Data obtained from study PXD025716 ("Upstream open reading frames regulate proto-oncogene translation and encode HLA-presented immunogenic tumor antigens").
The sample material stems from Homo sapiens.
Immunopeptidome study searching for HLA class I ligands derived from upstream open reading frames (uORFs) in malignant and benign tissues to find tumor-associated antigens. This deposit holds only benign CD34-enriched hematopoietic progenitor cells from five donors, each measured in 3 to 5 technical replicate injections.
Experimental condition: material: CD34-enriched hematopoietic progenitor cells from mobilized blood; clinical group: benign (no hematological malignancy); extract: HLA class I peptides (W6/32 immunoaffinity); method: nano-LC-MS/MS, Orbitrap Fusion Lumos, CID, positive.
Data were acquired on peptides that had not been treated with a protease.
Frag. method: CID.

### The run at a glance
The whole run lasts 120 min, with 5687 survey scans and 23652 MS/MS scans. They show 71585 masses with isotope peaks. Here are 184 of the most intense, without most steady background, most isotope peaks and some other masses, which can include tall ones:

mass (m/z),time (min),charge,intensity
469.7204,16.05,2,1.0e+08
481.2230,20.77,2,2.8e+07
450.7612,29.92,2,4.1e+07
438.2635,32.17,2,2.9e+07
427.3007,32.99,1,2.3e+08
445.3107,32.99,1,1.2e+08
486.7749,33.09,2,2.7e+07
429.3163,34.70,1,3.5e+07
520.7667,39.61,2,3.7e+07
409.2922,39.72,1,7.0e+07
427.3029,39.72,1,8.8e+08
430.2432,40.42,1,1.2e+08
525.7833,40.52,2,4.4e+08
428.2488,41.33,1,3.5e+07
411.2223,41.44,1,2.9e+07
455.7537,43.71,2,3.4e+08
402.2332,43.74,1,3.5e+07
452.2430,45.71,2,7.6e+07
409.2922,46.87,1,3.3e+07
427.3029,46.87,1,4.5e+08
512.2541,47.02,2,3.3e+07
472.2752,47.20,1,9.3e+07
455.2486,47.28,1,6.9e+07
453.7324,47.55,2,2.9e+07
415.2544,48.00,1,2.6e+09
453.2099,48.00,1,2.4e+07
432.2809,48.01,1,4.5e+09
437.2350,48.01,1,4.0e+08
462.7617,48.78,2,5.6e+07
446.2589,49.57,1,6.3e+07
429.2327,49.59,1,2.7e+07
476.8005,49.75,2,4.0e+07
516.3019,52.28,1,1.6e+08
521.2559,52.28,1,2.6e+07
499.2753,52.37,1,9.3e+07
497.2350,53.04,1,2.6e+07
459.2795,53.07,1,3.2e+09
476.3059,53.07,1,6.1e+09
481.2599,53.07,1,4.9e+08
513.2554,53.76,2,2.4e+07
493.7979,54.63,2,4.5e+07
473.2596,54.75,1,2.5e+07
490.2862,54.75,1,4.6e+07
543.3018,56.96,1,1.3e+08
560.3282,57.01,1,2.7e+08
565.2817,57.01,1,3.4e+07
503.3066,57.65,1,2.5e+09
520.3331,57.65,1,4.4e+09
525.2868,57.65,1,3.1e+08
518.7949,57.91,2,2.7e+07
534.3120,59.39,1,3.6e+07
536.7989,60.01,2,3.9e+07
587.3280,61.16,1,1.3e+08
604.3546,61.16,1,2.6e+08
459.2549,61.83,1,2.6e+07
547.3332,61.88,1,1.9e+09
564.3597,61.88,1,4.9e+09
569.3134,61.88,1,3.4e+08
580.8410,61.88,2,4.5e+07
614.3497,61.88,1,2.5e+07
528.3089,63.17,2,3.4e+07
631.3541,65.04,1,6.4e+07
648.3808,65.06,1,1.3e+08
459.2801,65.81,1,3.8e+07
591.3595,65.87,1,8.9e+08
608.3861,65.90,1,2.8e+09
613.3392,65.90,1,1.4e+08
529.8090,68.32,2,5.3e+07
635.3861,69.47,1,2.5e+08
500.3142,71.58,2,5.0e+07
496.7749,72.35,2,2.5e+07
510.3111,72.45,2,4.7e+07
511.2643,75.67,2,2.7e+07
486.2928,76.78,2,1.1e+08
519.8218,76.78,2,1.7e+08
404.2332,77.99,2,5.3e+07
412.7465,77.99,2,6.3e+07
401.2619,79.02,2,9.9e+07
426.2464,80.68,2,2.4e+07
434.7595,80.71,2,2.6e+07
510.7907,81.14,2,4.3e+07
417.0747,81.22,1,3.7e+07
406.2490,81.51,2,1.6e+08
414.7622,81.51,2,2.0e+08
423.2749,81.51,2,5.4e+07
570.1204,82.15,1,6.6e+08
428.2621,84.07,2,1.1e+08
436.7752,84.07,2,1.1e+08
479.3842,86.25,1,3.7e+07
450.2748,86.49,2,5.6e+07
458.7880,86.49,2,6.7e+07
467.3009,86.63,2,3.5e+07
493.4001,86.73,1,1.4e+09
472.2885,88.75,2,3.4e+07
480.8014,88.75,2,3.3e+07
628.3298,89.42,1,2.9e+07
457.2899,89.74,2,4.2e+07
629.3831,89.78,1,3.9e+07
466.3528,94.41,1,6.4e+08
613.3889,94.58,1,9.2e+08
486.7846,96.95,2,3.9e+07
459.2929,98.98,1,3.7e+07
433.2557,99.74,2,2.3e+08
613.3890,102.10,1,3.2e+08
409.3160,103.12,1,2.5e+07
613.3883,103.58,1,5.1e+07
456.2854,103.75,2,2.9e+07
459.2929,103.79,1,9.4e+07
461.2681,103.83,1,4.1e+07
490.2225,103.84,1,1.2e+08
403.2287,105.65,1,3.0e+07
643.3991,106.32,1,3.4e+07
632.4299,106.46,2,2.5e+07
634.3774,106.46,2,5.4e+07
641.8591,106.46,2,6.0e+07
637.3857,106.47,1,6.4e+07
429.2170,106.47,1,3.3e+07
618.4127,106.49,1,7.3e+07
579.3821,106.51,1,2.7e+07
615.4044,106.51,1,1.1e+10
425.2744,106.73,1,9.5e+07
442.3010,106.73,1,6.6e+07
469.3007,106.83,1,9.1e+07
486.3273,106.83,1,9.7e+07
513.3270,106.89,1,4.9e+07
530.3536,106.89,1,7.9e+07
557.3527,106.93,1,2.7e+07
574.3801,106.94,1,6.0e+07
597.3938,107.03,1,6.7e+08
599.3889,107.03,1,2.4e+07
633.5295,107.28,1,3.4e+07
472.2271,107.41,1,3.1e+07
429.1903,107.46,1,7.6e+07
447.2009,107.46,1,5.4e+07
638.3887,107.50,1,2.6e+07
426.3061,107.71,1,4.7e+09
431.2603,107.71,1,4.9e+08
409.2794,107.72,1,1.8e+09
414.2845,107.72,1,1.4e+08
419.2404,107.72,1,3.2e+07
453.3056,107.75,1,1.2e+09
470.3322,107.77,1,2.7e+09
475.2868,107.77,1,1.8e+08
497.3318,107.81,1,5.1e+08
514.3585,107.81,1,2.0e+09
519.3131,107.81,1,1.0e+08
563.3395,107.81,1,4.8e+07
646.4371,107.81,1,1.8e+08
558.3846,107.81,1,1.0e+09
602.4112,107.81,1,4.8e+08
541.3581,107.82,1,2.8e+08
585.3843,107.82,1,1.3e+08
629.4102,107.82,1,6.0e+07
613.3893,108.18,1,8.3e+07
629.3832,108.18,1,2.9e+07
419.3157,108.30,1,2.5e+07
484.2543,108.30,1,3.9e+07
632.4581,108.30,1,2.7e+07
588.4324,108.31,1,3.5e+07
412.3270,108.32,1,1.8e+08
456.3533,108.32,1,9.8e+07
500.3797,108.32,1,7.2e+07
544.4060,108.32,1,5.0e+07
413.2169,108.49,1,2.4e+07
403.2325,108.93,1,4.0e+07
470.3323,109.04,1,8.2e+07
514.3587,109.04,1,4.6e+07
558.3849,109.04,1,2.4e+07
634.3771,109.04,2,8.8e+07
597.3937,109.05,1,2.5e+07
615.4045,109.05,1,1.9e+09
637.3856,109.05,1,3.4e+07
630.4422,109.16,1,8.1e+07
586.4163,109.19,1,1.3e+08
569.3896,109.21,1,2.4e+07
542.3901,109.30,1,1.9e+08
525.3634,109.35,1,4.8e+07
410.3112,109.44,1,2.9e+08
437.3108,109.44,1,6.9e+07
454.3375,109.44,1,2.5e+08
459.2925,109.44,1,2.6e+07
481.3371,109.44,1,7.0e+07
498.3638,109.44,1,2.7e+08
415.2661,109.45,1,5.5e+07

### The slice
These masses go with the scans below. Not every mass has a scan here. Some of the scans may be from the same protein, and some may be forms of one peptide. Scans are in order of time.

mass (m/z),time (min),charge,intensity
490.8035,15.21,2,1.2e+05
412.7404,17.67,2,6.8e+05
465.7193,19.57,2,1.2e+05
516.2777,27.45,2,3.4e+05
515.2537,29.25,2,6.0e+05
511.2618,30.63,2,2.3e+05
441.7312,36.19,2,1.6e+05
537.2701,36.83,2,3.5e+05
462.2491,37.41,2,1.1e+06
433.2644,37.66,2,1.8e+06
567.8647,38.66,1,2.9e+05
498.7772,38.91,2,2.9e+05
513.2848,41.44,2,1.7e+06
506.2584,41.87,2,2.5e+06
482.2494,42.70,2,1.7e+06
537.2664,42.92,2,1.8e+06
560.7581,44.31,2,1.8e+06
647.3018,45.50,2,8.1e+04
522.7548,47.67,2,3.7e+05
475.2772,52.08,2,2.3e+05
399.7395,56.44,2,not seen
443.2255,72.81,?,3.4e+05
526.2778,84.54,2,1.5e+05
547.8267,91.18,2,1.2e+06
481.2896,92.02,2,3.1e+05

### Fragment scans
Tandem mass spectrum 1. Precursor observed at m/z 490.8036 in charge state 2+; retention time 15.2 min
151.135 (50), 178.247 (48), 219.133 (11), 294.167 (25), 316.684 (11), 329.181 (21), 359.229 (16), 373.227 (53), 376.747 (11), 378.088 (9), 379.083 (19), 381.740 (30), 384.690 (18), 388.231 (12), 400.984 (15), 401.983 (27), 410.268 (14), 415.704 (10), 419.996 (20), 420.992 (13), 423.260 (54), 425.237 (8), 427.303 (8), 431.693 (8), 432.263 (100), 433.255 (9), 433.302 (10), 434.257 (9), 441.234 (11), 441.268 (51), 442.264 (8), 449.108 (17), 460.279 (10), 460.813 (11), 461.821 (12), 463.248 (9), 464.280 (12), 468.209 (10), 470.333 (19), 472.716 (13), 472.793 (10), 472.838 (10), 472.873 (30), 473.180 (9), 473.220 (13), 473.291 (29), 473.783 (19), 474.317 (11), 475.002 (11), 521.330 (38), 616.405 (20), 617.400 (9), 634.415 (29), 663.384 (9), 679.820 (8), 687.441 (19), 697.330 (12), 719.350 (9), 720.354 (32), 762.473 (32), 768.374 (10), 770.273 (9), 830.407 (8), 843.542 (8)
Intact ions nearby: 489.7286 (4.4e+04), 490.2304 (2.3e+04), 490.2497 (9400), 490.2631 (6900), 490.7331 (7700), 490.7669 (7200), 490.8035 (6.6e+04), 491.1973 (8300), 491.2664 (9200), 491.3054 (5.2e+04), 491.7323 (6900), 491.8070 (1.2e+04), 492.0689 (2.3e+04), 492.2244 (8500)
Peptide: HRVKIQTV
Conf.: very high, 99%
Protein: Cullin-3 (CUL3, Q13618)
Ion assignments: y2 (219.133) | b2 (294.167) | y3-H2O (329.181) | b6-NH3^2 (373.227) | b6^2 (381.740) | b7-H2O^2 (423.260) | b7^2 (432.263) | y4-H2O (442.264) | y4 (460.279) | b4 (521.330) | b5-H2O (616.405) | b5 (634.415) | y6 (687.441) | b6 (762.473) | y7 (843.542)

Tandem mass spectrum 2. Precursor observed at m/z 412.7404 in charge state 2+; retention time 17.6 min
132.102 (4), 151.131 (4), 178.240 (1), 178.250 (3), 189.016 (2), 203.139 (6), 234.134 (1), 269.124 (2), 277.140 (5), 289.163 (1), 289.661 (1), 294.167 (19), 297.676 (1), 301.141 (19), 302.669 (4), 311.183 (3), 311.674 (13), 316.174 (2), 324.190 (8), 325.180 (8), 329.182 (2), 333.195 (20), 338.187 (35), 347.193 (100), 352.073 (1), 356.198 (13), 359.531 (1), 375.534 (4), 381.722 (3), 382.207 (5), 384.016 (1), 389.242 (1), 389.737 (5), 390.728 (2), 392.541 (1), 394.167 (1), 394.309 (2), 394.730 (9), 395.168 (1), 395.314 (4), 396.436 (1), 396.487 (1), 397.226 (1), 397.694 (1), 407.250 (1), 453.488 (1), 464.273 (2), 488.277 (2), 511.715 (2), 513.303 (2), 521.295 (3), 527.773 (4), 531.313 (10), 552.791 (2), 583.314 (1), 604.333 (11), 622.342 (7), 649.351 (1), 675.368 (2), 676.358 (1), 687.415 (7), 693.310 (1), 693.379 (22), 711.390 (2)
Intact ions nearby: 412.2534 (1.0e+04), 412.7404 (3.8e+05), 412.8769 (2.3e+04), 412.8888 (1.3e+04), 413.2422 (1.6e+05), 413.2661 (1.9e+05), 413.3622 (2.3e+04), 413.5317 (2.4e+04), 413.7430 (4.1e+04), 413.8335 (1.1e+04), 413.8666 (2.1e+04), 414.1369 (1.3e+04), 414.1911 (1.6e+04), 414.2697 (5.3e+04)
Peptide: HRLGGTAL
Conf.: very high, 98%
Protein: Phosphoribosylformylglycinamidine synthase (PFAS, O15067)
Ion assignments: y1 (132.102) | y2 (203.139) | b2-NH3 (277.140) | b2 (294.167) | b6-H2O^2 (302.669) | b6^2 (311.674) | int(LGGT) (329.182) | b7-H2O^2 (338.187) | b7^2 (347.193) | b3-H2O (389.242) | b3 (407.250) | b4 (464.273) | y6-H2O (513.303) | b5 (521.295) | y6 (531.313) | b6-H2O (604.333) | b6 (622.342) | b7-H2O (675.368) | b7-NH3 (676.358) | y7 (687.415) | b7 (693.379)

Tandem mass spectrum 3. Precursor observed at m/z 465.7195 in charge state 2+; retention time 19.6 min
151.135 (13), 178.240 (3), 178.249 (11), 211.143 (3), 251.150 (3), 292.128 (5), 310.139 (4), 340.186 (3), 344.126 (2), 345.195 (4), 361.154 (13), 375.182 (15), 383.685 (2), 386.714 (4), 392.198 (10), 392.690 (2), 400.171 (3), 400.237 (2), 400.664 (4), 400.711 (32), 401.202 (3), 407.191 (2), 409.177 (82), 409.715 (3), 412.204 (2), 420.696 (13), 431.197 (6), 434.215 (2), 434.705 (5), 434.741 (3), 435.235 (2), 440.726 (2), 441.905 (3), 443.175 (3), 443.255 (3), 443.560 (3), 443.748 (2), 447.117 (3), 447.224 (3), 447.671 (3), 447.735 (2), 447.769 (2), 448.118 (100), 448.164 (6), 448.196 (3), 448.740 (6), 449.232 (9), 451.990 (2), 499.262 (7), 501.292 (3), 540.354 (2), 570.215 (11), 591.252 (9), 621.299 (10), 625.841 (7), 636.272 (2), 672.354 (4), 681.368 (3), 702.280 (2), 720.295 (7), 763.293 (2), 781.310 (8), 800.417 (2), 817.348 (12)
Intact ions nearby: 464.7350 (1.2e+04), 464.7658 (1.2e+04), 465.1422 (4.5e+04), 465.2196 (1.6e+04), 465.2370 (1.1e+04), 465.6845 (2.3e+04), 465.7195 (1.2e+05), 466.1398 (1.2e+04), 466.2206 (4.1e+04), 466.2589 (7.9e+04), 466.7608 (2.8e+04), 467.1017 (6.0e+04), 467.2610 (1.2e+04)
Peptide: IPEGSHQY
Conf.: very high, 99%
Protein: MOB kinase activator 1A (MOB1A, Q9H8S9) (or a close relative)
Ion assignments: b2 (211.143) | y2-H2O (292.128) | y2 (310.139) | b3 (340.186) | b7^2 (375.182) | y7-H2O^2 (400.171) | y7-NH3^2 (400.664) | y7^2 (409.177) | y5 (591.252) | b6 (621.299) | int(PEGSHQ) (636.272) | y6-H2O (702.280) | y6 (720.295) | y7 (817.348)
Probable co-eluting peptide: IHHLGNQL (2+), giving b2 (251.150) | b4 (501.292) | b6 (672.354) | y6 (681.368) | b7 (800.417)

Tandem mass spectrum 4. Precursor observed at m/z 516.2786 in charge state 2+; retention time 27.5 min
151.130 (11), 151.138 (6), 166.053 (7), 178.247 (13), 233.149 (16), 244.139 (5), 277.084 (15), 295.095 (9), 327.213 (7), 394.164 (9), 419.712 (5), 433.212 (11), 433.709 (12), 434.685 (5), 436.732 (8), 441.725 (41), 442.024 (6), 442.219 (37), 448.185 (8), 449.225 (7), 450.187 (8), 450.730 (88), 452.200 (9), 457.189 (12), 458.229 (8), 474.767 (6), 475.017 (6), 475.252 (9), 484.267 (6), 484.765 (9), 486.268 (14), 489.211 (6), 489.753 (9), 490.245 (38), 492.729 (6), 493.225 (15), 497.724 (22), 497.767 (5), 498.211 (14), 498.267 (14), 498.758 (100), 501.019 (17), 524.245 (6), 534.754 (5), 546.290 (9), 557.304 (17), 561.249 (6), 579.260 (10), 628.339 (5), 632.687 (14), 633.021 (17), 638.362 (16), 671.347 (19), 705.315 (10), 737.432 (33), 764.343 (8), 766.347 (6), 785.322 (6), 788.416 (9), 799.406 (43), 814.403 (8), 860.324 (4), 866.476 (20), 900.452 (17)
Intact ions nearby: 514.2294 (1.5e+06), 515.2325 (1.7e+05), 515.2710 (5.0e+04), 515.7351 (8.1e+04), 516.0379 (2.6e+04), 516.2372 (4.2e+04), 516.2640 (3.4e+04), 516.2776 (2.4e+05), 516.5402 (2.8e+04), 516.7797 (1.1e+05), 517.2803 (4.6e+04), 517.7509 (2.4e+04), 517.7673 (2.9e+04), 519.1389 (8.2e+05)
Peptide: SRLEANQTL
Conf.: very high, 99%
Protein: Protein Atg16l2 (ATG16L2, Q8NAA4)
Ion assignments: y2 (233.149) | b2 (244.139) | b8-H2O^2 (441.725) | b8-NH3^2 (442.219) | b8^2 (450.730) | y4-NH3 (458.229) | y4 (475.252) | b4 (486.268) | y5 (546.290) | b5 (557.304) | b6 (671.347) | y7 (788.416) | b7 (799.406) | b8 (900.452)

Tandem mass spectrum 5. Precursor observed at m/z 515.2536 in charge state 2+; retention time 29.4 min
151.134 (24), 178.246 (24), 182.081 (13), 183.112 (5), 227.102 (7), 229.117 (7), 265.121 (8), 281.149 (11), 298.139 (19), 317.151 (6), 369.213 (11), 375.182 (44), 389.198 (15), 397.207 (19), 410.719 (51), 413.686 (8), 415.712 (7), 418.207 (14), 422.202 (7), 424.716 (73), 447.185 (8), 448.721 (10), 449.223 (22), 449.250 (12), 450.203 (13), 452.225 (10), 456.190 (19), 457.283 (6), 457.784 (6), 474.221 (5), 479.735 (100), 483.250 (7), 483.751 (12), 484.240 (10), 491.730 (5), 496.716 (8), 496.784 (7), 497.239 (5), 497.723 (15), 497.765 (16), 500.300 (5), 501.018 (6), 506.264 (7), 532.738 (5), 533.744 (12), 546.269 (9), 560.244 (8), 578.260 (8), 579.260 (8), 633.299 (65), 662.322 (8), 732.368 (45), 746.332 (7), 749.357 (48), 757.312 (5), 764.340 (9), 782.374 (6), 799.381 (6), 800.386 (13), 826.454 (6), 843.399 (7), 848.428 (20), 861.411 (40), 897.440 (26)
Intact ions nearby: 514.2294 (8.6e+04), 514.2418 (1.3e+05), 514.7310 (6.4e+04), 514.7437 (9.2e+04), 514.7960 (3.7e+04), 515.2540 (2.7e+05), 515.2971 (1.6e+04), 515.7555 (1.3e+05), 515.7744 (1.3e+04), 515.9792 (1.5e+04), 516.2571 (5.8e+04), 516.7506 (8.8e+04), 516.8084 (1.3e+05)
Peptide: APEVSQHVY
Conf.: very high, 99%
Protein: AP-1 complex subunit beta-1 (AP1B1, Q10567)
Ion assignments: y1 (182.081) | int(PE) (227.102) | int(EV) (229.117) | y4-NH3^2 (265.121) | y2 (281.149) | b3 (298.139) | y5^2 (317.151) | a4 (369.213) | b7^2 (375.182) | b4 (397.207) | b8-H2O^2 (415.712) | y3 (418.207) | y7-H2O^2 (422.202) | b8^2 (424.716) | int(VSQH) (452.225) | y8^2 (479.735) | b5 (484.240) | y4 (546.269) | y5 (633.299) | y6 (732.368) | b7 (749.357) | y7-H2O (843.399) | b8 (848.428) | y7 (861.411)

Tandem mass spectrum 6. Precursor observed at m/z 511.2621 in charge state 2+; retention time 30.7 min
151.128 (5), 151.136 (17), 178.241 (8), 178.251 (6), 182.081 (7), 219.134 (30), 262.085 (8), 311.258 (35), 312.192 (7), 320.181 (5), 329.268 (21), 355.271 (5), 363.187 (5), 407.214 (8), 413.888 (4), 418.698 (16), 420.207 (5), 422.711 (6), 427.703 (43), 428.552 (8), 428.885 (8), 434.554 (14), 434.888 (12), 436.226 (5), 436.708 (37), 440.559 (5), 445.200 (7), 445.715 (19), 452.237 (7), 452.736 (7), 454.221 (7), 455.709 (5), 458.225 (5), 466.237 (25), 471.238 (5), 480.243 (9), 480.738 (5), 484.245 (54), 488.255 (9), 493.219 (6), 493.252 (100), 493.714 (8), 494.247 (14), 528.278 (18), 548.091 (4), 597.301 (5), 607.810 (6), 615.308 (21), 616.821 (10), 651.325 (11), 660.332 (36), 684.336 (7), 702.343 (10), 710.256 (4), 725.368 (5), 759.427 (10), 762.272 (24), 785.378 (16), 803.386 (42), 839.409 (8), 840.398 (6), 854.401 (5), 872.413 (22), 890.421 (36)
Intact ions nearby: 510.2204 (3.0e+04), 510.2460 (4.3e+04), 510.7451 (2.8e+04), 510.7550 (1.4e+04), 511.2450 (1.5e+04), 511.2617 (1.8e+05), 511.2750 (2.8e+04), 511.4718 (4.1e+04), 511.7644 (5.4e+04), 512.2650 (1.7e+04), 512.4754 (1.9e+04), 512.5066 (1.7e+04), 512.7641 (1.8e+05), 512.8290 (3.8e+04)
Peptide: ERELSSTSL
Conf.: very high, 99%
Protein: A-kinase anchor protein 11 (AKAP11, Q9UKA4)
Ion assignments: y2 (219.134) | y3 (320.181) | y4 (407.214) | b8-H2O^2 (436.708) | b8^2 (445.715) | y5 (494.247) | b4 (528.278) | b5-H2O (597.301) | b5 (615.308) | b6-H2O (684.336) | b6 (702.343) | b7-H2O (785.378) | b7 (803.386) | b8-H2O (872.413) | b8 (890.421)

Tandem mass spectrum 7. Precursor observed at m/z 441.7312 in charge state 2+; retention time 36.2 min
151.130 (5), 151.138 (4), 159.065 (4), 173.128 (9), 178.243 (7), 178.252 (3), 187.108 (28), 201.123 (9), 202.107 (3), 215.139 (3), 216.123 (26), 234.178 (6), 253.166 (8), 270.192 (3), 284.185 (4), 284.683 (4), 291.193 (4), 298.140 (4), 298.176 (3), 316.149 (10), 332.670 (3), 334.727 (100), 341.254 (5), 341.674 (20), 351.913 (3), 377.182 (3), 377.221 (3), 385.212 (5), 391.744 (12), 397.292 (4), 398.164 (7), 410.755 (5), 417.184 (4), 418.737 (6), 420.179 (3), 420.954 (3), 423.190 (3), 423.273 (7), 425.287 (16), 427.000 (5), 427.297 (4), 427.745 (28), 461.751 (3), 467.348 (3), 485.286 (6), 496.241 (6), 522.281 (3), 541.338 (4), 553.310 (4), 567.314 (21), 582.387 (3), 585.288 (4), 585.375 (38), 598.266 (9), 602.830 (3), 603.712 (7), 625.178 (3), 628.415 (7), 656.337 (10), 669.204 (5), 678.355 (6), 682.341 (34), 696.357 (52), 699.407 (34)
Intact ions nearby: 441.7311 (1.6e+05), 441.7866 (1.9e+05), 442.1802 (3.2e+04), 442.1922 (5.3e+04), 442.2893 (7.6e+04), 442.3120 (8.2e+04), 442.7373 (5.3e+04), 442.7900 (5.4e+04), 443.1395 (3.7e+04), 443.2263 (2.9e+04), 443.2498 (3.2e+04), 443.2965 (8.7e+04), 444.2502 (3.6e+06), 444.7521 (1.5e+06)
Peptide: SLPPTAEPA
Conf.: very high, 99%
Protein: Serine/threonine-protein kinase OSR1 (OXSR1, O95747)
Ion assignments: a2 (173.128) | y2 (187.108) | b2 (201.123) | y3-H2O (298.140) | b3 (298.176) | y3 (316.149) | b4-H2O (377.221) | int(PPTAE) (496.241) | b6 (567.314) | y6 (585.288) | y7 (682.341) | b7 (696.357)

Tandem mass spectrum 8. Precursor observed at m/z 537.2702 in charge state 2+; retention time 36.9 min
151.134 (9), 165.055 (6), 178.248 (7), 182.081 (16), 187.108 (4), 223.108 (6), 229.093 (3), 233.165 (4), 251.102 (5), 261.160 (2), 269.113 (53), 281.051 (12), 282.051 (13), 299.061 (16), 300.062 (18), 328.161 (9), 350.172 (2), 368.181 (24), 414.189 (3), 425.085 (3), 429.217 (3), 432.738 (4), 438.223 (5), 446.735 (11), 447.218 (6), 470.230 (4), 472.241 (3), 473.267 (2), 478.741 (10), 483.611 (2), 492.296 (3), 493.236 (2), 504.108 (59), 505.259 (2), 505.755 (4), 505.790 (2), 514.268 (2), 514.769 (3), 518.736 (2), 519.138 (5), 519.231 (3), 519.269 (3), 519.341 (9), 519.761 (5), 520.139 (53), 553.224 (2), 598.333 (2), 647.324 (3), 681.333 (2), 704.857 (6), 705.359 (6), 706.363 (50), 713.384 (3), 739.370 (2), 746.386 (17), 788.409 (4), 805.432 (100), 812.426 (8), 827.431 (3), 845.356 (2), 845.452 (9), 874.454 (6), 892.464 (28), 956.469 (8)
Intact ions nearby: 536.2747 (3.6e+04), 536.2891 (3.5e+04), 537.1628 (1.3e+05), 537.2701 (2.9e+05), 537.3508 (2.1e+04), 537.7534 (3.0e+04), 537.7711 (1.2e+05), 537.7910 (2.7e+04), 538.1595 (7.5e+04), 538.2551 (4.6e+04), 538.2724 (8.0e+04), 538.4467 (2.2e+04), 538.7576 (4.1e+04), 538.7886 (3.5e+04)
Peptide: NNVAHGIVSY
Conf.: high, 95%
Protein: Cathepsin G (CTSG, P08311)
Ion assignments: y1 (182.081) | int(VS) (187.108) | b2 (229.093) | y2-H2O (251.102) | y2 (269.113) | b3 (328.161) | y3-H2O (350.172) | y3 (368.181) | b9-NH3^2 (438.223) | b9^2 (446.735) | b5-NH3 (519.231) | b7 (706.363) | y7 (746.386) | b8-NH3 (788.409) | b8 (805.432) | y8 (845.452) | b9-H2O (874.454) | b9 (892.464)

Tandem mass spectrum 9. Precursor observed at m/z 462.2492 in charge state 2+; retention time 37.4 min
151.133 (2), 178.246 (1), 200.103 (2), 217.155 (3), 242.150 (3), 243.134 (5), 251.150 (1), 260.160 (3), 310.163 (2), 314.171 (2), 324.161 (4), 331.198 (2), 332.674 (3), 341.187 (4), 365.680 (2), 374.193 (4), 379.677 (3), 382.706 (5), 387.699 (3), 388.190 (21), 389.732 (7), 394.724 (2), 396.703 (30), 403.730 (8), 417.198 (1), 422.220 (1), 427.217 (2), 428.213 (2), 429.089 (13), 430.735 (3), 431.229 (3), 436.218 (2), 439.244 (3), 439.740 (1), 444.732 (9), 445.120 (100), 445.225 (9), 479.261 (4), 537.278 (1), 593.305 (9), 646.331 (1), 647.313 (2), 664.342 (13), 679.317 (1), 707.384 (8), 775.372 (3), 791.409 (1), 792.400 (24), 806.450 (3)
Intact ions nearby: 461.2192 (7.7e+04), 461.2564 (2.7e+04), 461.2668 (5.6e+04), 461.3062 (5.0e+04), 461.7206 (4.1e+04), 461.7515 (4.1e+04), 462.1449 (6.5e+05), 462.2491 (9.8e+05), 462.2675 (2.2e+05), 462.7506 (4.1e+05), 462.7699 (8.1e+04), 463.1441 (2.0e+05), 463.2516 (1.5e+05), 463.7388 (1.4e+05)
Peptide: LHDINAQL
Conf.: very high, 99%
Protein: AP-1 complex subunit beta-1 (AP1B1, Q10567)
Ion assignments: y2-H2O (242.150) | y2-NH3 (243.134) | b2 (251.150) | y2 (260.160) | y3-NH3 (314.171) | b6-NH3^2 (324.161) | y3 (331.198) | b6^2 (332.674) | b7-H2O^2 (387.699) | b7-NH3^2 (388.190) | b7^2 (396.703) | y4-NH3 (428.213) | b4 (479.261) | b5 (593.305) | b6-H2O (646.331) | b6-NH3 (647.313) | b6 (664.342) | b7-NH3 (775.372) | b7 (792.400)

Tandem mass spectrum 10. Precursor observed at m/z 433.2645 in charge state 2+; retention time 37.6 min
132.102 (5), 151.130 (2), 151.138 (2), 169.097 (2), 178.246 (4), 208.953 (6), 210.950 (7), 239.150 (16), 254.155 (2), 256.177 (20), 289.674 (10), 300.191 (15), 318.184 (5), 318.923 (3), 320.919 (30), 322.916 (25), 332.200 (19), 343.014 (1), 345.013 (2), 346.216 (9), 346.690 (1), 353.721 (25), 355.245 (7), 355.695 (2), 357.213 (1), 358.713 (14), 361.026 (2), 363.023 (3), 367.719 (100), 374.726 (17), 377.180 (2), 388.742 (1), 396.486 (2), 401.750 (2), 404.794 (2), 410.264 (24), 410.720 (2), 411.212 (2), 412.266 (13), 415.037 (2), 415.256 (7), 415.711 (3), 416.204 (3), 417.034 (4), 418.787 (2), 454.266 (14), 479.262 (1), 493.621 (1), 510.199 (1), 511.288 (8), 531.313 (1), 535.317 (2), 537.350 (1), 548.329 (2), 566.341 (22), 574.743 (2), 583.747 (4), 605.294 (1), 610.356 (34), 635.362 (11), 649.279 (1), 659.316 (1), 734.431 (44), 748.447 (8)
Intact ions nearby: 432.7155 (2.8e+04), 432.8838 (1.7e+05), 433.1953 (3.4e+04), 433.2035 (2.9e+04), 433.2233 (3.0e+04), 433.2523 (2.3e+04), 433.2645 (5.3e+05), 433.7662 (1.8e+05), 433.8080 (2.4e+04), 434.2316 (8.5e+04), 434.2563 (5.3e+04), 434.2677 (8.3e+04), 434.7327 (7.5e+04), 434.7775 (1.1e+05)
Peptide: VRVGPGPAL
Conf.: very high, 99%
Protein: Phosphoribosylformylglycinamidine synthase (PFAS, O15067)
Ion assignments: y1 (132.102) | int(PA) (169.097) | b2-NH3 (239.150) | b2 (256.177) | y3 (300.191) | b7^2 (332.200) | b3 (355.245) | y4 (357.213) | b8-H2O^2 (358.713) | b8^2 (367.719) | b4 (412.266) | y5 (454.266) | y6 (511.288) | b6-H2O (548.329) | b6 (566.341) | y7 (610.356) | b8 (734.431)

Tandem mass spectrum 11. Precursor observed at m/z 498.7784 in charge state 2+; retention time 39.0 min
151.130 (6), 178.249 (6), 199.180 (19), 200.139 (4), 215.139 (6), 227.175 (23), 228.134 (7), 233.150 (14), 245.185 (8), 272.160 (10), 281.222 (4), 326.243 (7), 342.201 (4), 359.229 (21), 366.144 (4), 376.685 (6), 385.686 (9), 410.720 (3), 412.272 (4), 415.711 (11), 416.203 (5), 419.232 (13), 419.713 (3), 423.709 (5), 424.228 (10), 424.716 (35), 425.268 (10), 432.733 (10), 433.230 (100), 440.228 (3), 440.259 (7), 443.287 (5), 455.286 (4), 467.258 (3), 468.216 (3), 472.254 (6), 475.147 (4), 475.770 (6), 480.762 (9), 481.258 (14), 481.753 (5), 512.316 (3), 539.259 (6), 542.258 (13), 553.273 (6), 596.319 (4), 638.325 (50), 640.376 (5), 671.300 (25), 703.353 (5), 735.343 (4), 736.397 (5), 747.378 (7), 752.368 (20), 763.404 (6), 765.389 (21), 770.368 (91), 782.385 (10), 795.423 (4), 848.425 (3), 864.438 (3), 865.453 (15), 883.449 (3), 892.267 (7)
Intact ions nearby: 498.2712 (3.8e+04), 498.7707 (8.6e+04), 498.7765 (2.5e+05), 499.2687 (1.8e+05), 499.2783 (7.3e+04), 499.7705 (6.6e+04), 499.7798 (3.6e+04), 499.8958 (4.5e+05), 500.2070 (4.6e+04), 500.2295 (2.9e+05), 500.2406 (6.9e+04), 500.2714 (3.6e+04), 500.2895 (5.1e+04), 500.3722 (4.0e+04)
Peptide: THTQAVNLL
Conf.: very high, 99%
Protein: Multiple PDZ domain protein (MPDZ, O75970)
Ion assignments: y2-H2O (227.175) | y2 (245.185) | y3-NH3 (342.201) | y3 (359.229) | b7^2 (376.685) | b8-H2O^2 (424.228) | b8-NH3^2 (424.716) | b8^2 (433.230) | a4 (440.228) | b4 (468.216) | b5 (539.259) | b6 (638.325) | b7-NH3 (735.343) | b7 (752.368) | b8-NH3 (848.425) | b8 (865.453)

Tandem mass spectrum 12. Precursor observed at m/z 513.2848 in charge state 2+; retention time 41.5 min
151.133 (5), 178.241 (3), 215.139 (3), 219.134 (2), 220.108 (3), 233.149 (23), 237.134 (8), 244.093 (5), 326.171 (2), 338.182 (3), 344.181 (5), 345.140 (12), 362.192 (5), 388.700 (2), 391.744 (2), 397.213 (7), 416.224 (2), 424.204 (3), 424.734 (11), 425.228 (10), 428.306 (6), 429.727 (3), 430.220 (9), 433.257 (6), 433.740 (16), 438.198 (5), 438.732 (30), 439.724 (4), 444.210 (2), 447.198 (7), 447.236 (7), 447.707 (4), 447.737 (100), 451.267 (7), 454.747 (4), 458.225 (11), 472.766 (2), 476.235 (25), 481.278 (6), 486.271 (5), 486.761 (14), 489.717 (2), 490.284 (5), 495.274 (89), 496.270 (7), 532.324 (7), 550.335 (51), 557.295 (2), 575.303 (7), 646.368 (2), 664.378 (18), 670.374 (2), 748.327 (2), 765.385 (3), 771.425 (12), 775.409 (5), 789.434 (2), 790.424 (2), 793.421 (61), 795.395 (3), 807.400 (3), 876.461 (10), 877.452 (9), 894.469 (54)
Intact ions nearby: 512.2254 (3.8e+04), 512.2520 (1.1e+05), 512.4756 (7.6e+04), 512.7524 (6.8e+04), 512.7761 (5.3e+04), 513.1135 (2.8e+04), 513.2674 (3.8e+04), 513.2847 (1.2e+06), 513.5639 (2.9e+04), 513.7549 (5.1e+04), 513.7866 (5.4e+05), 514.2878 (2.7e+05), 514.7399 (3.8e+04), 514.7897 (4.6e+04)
Peptide: VHTIVNETL
Conf.: very high, 99%
Protein: A-kinase anchor protein 11 (AKAP11, Q9UKA4)
Ion assignments: y2-H2O (215.139) | y2 (233.149) | b2 (237.134) | int(NE) (244.093) | b3 (338.182) | y3-H2O (344.181) | int(NET) (345.140) | y3 (362.192) | b7-NH3^2 (388.700) | b7^2 (397.213) | b4-H2O (433.257) | b8-H2O^2 (438.732) | int(VNET) (444.210) | b8^2 (447.737) | b4 (451.267) | y8-H2O^2 (454.747) | y4-H2O (458.225) | y4 (476.235) | b5-H2O (532.324) | b5 (550.335) | y5-H2O (557.295) | y5 (575.303) | b6-H2O (646.368) | b6 (664.378) | y6-H2O (670.374) | y7-H2O (771.425) | b7-H2O (775.409) | y7 (789.434) | b7 (793.421) | b8-H2O (876.461) | b8 (894.469)

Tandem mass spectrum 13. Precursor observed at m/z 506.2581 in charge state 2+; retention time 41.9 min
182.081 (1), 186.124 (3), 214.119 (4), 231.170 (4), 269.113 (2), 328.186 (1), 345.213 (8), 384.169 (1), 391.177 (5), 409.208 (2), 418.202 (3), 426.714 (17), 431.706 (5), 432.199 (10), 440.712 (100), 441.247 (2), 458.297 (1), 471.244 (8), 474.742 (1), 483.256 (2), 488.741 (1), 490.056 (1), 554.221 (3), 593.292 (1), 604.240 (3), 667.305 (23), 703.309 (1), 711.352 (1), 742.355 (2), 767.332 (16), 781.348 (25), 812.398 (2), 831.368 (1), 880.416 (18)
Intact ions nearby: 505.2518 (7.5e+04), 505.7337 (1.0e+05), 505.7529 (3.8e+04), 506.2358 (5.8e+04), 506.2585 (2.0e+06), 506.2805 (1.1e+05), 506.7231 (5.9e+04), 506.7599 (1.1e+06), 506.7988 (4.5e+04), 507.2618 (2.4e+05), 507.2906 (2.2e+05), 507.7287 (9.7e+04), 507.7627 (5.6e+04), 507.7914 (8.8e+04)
Peptide: THDEAINVL
Conf.: very high, 99%
Protein: Multiple PDZ domain protein (MPDZ, O75970)
Ion assignments: int(NV-CO) (186.124) | int(NV) (214.119) | y2 (231.170) | y3-NH3 (328.186) | y3 (345.213) | b7^2 (391.177) | b8-H2O^2 (431.706) | b8-NH3^2 (432.199) | b8^2 (440.712) | y4 (458.297) | b5 (554.221) | b6 (667.305) | b7 (781.348) | b8 (880.416)

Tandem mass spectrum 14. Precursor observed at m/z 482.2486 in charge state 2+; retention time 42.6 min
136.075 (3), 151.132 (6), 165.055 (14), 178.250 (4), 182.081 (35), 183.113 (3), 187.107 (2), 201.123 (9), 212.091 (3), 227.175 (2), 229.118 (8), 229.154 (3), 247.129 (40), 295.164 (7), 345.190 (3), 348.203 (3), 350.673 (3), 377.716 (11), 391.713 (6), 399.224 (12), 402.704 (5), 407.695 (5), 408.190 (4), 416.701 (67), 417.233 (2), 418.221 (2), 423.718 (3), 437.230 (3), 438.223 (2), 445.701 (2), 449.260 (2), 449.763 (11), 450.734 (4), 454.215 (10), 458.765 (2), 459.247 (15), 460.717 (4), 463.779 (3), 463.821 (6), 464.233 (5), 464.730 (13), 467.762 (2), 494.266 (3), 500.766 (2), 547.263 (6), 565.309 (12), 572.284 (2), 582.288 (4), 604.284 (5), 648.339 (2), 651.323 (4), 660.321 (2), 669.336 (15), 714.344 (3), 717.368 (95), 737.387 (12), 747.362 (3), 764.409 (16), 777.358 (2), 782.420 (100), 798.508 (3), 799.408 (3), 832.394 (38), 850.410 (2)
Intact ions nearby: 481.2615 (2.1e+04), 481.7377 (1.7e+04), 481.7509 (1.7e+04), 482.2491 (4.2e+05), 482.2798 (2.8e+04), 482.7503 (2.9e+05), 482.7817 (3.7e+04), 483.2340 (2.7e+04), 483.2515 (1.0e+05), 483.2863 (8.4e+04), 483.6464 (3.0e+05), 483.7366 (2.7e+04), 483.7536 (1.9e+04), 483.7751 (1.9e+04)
Peptide: FRNEGIDL
Conf.: very high, 99%
Protein: Lysine--tRNA ligase (KARS1, Q15046)
Ion assignments: y2-H2O (229.118) | y2 (247.129) | b6-NH3^2 (350.673) | y4-H2O (399.224) | b7-H2O^2 (407.695) | b7-NH3^2 (408.190) | b7^2 (416.701) | y4 (417.233) | b3 (418.221) | b4 (547.263) | b5 (604.284) | y6 (660.321) | b6 (717.368) | b7 (832.394)
Probable co-eluting peptide: LPHTGYIY (2+), giving y1 (182.081) | y2 (295.164) | b3 (348.203) | b6 (669.336) | b7 (782.420) | y7 (850.410)

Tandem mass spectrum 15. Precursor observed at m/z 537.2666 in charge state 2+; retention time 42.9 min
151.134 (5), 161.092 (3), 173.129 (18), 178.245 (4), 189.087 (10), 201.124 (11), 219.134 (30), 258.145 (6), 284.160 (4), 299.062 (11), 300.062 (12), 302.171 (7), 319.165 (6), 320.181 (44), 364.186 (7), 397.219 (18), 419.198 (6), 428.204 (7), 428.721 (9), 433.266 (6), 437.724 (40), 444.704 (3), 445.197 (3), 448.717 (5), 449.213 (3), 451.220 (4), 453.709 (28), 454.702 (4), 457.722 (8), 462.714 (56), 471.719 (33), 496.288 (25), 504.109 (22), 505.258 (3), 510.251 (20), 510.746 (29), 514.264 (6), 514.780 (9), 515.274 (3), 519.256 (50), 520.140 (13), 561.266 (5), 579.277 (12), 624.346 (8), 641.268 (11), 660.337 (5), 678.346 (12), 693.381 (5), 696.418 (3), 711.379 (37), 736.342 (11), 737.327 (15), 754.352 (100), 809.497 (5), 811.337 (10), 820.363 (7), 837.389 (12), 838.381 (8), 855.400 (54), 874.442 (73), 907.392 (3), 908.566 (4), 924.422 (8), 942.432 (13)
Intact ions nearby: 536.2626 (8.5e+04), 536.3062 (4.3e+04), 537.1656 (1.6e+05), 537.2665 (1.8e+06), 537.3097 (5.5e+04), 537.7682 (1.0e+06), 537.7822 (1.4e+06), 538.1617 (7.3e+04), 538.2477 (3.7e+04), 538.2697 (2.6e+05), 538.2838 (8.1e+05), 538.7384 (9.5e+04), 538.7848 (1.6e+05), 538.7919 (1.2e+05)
Peptide: QHDPYITSI
Conf.: very high, 99%
Protein: mRNA-decapping enzyme 1A (DCP1A, Q9NPI6)
Ion assignments: int(TS-CO) (161.092) | int(TS) (189.087) | y2-H2O (201.124) | y2 (219.134) | y3-H2O (302.171) | y3 (320.181) | b7-H2O^2 (419.198) | b7^2 (428.204) | y4 (433.266) | b8-H2O^2 (462.714) | b8^2 (471.719) | b5 (641.268) | y6 (693.381) | b6-H2O (736.342) | b6-NH3 (737.327) | b6 (754.352) | b7-H2O (837.389) | b7-NH3 (838.381) | b7 (855.400) | b8-H2O (924.422) | b8 (942.432)
Probable co-eluting peptide: SLYSQVHQI (2+), giving b3 (364.186) | y3 (397.219) | b4 (451.220) | y4 (496.288) | b5 (579.277) | y5 (624.346) | b6 (678.346) | y6 (711.379) | y7 (874.442)

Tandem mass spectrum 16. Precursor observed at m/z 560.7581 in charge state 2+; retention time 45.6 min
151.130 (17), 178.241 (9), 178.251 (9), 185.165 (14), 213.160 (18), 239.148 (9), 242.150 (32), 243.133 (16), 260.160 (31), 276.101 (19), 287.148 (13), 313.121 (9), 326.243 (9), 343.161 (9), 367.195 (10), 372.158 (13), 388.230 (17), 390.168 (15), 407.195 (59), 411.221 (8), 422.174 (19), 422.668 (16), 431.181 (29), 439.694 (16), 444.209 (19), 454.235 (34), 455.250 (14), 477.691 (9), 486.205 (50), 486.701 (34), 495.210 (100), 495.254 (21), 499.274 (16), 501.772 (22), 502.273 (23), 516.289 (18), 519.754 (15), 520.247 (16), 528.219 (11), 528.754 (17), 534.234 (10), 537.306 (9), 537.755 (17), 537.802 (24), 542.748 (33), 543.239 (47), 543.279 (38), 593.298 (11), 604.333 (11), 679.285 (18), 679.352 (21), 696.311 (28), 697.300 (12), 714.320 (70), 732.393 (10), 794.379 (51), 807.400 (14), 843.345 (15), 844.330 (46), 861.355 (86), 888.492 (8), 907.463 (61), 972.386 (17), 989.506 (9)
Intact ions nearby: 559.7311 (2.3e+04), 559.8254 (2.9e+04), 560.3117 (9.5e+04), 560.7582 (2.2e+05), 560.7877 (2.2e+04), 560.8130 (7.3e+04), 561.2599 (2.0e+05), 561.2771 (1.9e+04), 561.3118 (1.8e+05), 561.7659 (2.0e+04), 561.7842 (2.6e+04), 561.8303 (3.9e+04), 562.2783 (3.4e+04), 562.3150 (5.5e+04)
Peptide: QHFDSVM(ox)QL
Conf.: very high, 99%
Protein: MOB kinase activator 1A (MOB1A, Q9H8S9)
Ion assignments: y2-H2O (242.150) | y2-NH3 (243.133) | y2 (260.160) | int(M(ox)Q) (276.101) | y3-NH3 (390.168) | y3 (407.195) | b7-H2O^2 (422.174) | b7-NH3^2 (422.668) | b7^2 (431.181) | b8-H2O^2 (486.205) | b8-NH3^2 (486.701) | b8^2 (495.210) | b4 (528.219) | y5 (593.298) | b6-H2O (696.311) | b6-NH3 (697.300) | b6 (714.320) | b7-H2O (843.345) | b7-NH3 (844.330) | b7 (861.355) | b8-NH3 (972.386)

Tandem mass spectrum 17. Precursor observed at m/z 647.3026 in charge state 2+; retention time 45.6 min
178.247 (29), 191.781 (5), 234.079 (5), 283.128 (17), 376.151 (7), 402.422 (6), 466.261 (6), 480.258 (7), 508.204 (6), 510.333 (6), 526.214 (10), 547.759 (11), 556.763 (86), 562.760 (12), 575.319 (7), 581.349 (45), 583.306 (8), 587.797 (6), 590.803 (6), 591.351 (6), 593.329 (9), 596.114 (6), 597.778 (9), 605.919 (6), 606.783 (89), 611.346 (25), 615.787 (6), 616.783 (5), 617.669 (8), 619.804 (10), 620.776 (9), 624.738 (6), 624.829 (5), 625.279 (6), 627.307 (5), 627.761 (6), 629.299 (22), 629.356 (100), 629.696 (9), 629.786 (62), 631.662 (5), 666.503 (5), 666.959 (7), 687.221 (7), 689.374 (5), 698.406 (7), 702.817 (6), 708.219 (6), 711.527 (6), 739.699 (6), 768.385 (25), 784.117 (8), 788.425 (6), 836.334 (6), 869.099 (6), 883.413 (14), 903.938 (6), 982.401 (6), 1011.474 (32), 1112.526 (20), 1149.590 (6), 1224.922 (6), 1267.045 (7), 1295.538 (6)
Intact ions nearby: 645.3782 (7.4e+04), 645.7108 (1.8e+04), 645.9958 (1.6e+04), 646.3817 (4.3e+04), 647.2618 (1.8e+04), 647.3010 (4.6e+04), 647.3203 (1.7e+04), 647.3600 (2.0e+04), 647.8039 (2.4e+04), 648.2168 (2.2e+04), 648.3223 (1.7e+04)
Peptide: TPIQDNVDQTY
Conf.: very high, 99%
Protein: Germinal center-associated signaling and motility protein (GCSAM, Q8N6F7)
Ion assignments: y2 (283.128) | y4-H2O (508.204) | y4 (526.214) | y5 (625.279) | b7 (768.385) | y7-H2O (836.334) | b8 (883.413) | y8 (982.401) | b9 (1011.474) | b10 (1112.526)

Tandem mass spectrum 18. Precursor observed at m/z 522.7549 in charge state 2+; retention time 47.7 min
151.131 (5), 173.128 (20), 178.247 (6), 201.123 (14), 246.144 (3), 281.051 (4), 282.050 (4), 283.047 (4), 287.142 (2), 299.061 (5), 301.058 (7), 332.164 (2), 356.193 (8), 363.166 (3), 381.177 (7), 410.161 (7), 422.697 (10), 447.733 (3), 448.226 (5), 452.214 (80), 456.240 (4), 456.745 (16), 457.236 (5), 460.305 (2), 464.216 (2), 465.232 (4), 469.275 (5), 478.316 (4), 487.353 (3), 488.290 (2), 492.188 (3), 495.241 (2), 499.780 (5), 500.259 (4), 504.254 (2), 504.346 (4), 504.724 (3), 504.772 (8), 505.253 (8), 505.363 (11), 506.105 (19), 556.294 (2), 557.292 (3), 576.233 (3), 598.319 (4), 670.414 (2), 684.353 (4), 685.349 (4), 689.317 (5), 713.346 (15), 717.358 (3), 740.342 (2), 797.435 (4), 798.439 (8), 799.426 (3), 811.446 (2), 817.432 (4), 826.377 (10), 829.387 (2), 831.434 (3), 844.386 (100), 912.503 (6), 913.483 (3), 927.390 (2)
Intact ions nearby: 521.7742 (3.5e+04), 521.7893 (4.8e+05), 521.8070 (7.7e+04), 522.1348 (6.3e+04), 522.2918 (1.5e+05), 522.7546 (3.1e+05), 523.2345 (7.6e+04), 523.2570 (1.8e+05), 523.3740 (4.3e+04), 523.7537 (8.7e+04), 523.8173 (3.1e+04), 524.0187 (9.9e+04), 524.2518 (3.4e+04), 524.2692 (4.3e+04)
Peptide: TVMDEIHTV
Conf.: very high, 99%
Protein: Cell division cycle and apoptosis regulator protein 1 (CCAR1, Q8IX12)
Ion assignments: a2 (173.128) | b2 (201.123) | b3 (332.164) | y3 (356.193) | y7^2 (422.697) | b8^2 (464.216) | y4 (469.275) | b5 (576.233) | y5 (598.319) | b6 (689.317) | y6 (713.346) | b7 (826.377) | y7 (844.386)

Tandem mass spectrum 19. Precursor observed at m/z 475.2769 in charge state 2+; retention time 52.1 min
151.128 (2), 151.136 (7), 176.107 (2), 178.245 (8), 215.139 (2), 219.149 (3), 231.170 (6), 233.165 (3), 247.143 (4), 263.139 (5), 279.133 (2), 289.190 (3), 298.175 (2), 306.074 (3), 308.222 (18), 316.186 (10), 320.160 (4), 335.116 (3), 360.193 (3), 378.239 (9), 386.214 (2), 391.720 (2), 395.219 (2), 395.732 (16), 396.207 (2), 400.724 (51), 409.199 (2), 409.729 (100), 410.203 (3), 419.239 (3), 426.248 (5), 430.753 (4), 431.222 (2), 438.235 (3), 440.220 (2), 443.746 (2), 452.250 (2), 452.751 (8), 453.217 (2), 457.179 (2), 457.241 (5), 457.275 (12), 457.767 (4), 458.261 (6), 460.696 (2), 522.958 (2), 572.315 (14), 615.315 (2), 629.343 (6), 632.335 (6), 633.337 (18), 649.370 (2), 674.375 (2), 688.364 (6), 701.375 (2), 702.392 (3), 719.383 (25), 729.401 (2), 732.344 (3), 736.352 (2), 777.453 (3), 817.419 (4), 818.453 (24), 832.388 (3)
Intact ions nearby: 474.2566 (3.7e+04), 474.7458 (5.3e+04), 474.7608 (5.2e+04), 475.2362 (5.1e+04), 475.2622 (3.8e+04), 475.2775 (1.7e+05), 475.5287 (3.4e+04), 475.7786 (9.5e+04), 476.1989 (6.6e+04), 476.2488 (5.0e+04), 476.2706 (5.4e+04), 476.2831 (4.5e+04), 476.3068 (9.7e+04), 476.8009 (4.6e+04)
Peptide: SRAASVFVL
Conf.: high, 95%
Protein: DNA polymerase epsilon subunit 3 (POLE3, Q9NRF9)
Ion assignments: int(VF-CO) (219.149) | y2 (231.170) | int(VF) (247.143) | b7^2 (360.193) | y3 (378.239) | b4 (386.214) | b8-H2O^2 (400.724) | b8^2 (409.729) | b6 (572.315) | b7-H2O (701.375) | b7 (719.383) | b8 (818.453)

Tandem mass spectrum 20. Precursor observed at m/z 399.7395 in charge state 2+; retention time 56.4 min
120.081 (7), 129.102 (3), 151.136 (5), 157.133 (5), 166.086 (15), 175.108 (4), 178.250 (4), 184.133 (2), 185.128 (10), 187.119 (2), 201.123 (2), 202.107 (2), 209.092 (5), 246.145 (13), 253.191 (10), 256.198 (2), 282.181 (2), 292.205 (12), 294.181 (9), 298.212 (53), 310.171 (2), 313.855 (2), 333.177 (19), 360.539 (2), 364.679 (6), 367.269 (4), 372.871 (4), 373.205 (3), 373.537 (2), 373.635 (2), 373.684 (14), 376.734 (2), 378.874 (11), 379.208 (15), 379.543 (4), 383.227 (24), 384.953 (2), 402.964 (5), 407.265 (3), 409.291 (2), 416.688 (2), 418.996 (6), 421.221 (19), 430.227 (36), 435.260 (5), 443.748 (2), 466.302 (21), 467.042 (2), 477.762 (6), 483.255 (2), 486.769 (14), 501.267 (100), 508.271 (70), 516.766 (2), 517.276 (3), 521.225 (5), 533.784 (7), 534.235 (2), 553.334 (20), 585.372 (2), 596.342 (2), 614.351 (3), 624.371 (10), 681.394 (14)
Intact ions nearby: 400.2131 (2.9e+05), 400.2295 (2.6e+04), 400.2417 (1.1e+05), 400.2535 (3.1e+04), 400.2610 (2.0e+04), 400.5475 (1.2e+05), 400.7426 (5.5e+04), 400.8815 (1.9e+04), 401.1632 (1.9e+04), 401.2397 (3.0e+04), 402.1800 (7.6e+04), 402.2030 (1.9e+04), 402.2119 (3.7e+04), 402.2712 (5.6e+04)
Peptide: ALLPASAGV
Conf.: very high, 99%
Protein: Large ribosomal subunit protein uL16m (MRPL16, Q9NX20)
Ion assignments: a2 (157.133) | y2 (175.108) | b2 (185.128) | y3 (246.145) | int(LPA) (282.181) | b3 (298.212) | y4 (333.177) | b5 (466.302) | y6-H2O (483.255) | y6 (501.267) | b6 (553.334) | y7-H2O (596.342) | y7 (614.351) | b7 (624.371) | b8 (681.394)

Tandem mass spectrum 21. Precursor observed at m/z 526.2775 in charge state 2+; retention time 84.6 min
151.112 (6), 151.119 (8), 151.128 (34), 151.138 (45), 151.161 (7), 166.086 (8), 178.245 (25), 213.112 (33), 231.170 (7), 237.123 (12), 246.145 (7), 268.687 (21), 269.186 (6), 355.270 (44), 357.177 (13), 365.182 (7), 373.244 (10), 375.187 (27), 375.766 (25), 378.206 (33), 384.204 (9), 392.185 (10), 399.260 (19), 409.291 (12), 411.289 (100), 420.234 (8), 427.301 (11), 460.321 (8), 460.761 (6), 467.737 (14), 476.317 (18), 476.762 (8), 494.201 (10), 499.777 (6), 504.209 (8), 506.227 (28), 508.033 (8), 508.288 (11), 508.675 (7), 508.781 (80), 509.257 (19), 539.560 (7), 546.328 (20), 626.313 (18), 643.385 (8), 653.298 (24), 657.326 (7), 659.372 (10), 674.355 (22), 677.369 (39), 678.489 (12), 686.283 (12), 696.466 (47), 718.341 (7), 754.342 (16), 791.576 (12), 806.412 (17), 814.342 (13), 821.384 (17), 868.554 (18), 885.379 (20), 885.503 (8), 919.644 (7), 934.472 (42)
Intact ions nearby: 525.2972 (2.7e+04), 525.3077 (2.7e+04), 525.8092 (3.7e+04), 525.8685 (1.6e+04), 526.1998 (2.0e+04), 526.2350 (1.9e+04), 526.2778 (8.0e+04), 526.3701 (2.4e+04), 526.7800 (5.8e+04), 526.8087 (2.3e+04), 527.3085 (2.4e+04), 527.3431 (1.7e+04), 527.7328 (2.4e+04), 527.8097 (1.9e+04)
Peptide: ALLTFMEQV
Conf.: very high, 99%
Protein: Adipocyte enhancer-binding protein 1 (AEBP1, Q8IUX7)
Ion assignments: y2 (246.145) | y3-H2O (357.177) | y3 (375.187) | b4 (399.260) | y4 (506.227) | b5 (546.328) | y5 (653.298) | b6 (677.369) | y6 (754.342) | b7 (806.412) | b8 (934.472)
Probable co-eluting peptide: KLIPLLLQL (2+), giving b3 (355.270) | y3 (373.244) | b6 (678.489) | y6 (696.466) | b7 (791.576)

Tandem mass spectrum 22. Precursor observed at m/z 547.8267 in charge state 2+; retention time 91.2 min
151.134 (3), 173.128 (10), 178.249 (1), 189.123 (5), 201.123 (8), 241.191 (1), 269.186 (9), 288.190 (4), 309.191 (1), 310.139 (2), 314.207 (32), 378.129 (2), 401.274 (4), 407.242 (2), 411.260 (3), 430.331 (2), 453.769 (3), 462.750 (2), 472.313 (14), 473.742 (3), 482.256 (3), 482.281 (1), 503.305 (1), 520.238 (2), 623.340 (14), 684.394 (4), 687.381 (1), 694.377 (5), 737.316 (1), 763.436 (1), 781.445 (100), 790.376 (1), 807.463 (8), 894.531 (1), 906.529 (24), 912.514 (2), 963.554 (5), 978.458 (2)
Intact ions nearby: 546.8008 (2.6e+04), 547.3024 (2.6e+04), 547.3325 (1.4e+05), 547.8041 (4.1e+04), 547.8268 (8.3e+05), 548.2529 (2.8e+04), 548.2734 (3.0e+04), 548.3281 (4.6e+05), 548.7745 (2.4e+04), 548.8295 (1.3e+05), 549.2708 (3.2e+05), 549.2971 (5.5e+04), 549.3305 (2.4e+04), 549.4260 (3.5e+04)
Peptide: SLLPPDALVGL
Conf.: very high, 99%
Protein: Protein transport protein Sec23B (SEC23B, Q15437)
Ion assignments: a2 (173.128) | y2 (189.123) | b2 (201.123) | y3 (288.190) | int(PPD) (310.139) | b3 (314.207) | y4 (401.274) | b4 (411.260) | y5 (472.313) | b6 (623.340) | y7 (684.394) | b7 (694.377) | y8-H2O (763.436) | y8 (781.445) | b8 (807.463) | y9 (894.531) | b9 (906.529) | b10 (963.554)

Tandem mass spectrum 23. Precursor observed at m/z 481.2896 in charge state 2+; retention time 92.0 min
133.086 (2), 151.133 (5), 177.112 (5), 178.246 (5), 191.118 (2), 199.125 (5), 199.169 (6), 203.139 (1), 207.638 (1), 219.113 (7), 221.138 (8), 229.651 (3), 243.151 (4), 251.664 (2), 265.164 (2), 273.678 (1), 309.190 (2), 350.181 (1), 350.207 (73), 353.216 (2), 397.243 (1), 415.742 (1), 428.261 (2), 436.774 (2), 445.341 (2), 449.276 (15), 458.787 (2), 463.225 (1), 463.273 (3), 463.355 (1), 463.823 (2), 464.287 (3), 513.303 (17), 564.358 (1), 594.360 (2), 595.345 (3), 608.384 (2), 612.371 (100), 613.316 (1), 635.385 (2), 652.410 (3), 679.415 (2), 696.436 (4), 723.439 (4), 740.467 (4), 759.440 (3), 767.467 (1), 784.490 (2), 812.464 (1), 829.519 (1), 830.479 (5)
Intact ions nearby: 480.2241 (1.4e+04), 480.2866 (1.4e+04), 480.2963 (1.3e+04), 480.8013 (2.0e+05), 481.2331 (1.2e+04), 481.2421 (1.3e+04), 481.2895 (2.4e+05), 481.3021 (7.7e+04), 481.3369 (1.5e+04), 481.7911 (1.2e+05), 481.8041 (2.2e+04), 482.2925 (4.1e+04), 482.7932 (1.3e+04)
Peptide: ALTNLVFAL
Conf.: very high, 98%
Protein: Phosphoribosylformylglycinamidine synthase (PFAS, O15067)
Ion assignments: int(FA-CO) (191.118) | y2 (203.139) | int(FA) (219.113) | y3 (350.207) | y4 (449.276) | b5 (513.303) | b6-H2O (594.360) | b6-NH3 (595.345) | b6 (612.371) | b7 (759.440) | b8-H2O (812.464) | b8 (830.479)

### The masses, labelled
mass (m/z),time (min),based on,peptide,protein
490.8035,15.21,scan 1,HRVKIQTV,CUL3
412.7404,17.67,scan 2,HRLGGTAL,PFAS
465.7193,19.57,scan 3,IPEGSHQY,MOB1A (or a close relative)
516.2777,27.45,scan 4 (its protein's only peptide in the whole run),SRLEANQTL,ATG16L2 (rests on one peptide)
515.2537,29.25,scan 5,APEVSQHVY,AP1B1
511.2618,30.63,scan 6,ERELSSTSL,AKAP11
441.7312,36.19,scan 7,SLPPTAEPA,OXSR1
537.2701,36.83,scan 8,NNVAHGIVSY,CTSG
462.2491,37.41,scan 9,LHDINAQL,AP1B1
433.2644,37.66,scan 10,VRVGPGPAL,PFAS
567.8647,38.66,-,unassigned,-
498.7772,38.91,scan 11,THTQAVNLL,MPDZ
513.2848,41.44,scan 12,VHTIVNETL,AKAP11
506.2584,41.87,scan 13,THDEAINVL,MPDZ
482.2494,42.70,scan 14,FRNEGIDL,KARS1
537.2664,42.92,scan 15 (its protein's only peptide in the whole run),QHDPYITSI,DCP1A (rests on one peptide)
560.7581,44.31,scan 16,QHFDSVM(ox)QL,MOB1A
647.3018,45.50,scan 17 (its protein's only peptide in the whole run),TPIQDNVDQTY,GCSAM (rests on one peptide)
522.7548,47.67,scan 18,TVMDEIHTV,CCAR1
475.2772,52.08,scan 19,SRAASVFVL,POLE3
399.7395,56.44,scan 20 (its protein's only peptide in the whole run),ALLPASAGV,MRPL16 (rests on one peptide)
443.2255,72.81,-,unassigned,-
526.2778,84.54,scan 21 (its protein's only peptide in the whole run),ALLTFMEQV,AEBP1 (rests on one peptide)
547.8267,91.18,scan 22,SLLPPDALVGL,SEC23B
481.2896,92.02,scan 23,ALTNLVFAL,PFAS

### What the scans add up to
- Scans 2, 10 and 23: 3 peptides of Phosphoribosylformylglycinamidine synthase (PFAS, O15067). These scans cover residues 747-755, 861-868 and 1209-1217 of its 1338 residues.
- Scans 3 and 16: 2 peptides of MOB kinase activator 1A (MOB1A, Q9H8S9). These scans cover residues 19-26 and 165-173 of its 216 residues. 1 of the peptides could also come from a close relative.
- Scans 5 and 9: 2 peptides of AP-1 complex subunit beta-1 (AP1B1, Q10567). These scans cover residues 148-155 and 932-940 of its 949 residues.
- Scans 6 and 12: 2 peptides of A-kinase anchor protein 11 (AKAP11, Q9UKA4). These scans cover residues 880-888 and 1663-1671 of its 1901 residues.
- Scans 11 and 13: 2 peptides of Multiple PDZ domain protein (MPDZ, O75970). These scans cover residues 1689-1697 and 1925-1933 of its 2070 residues.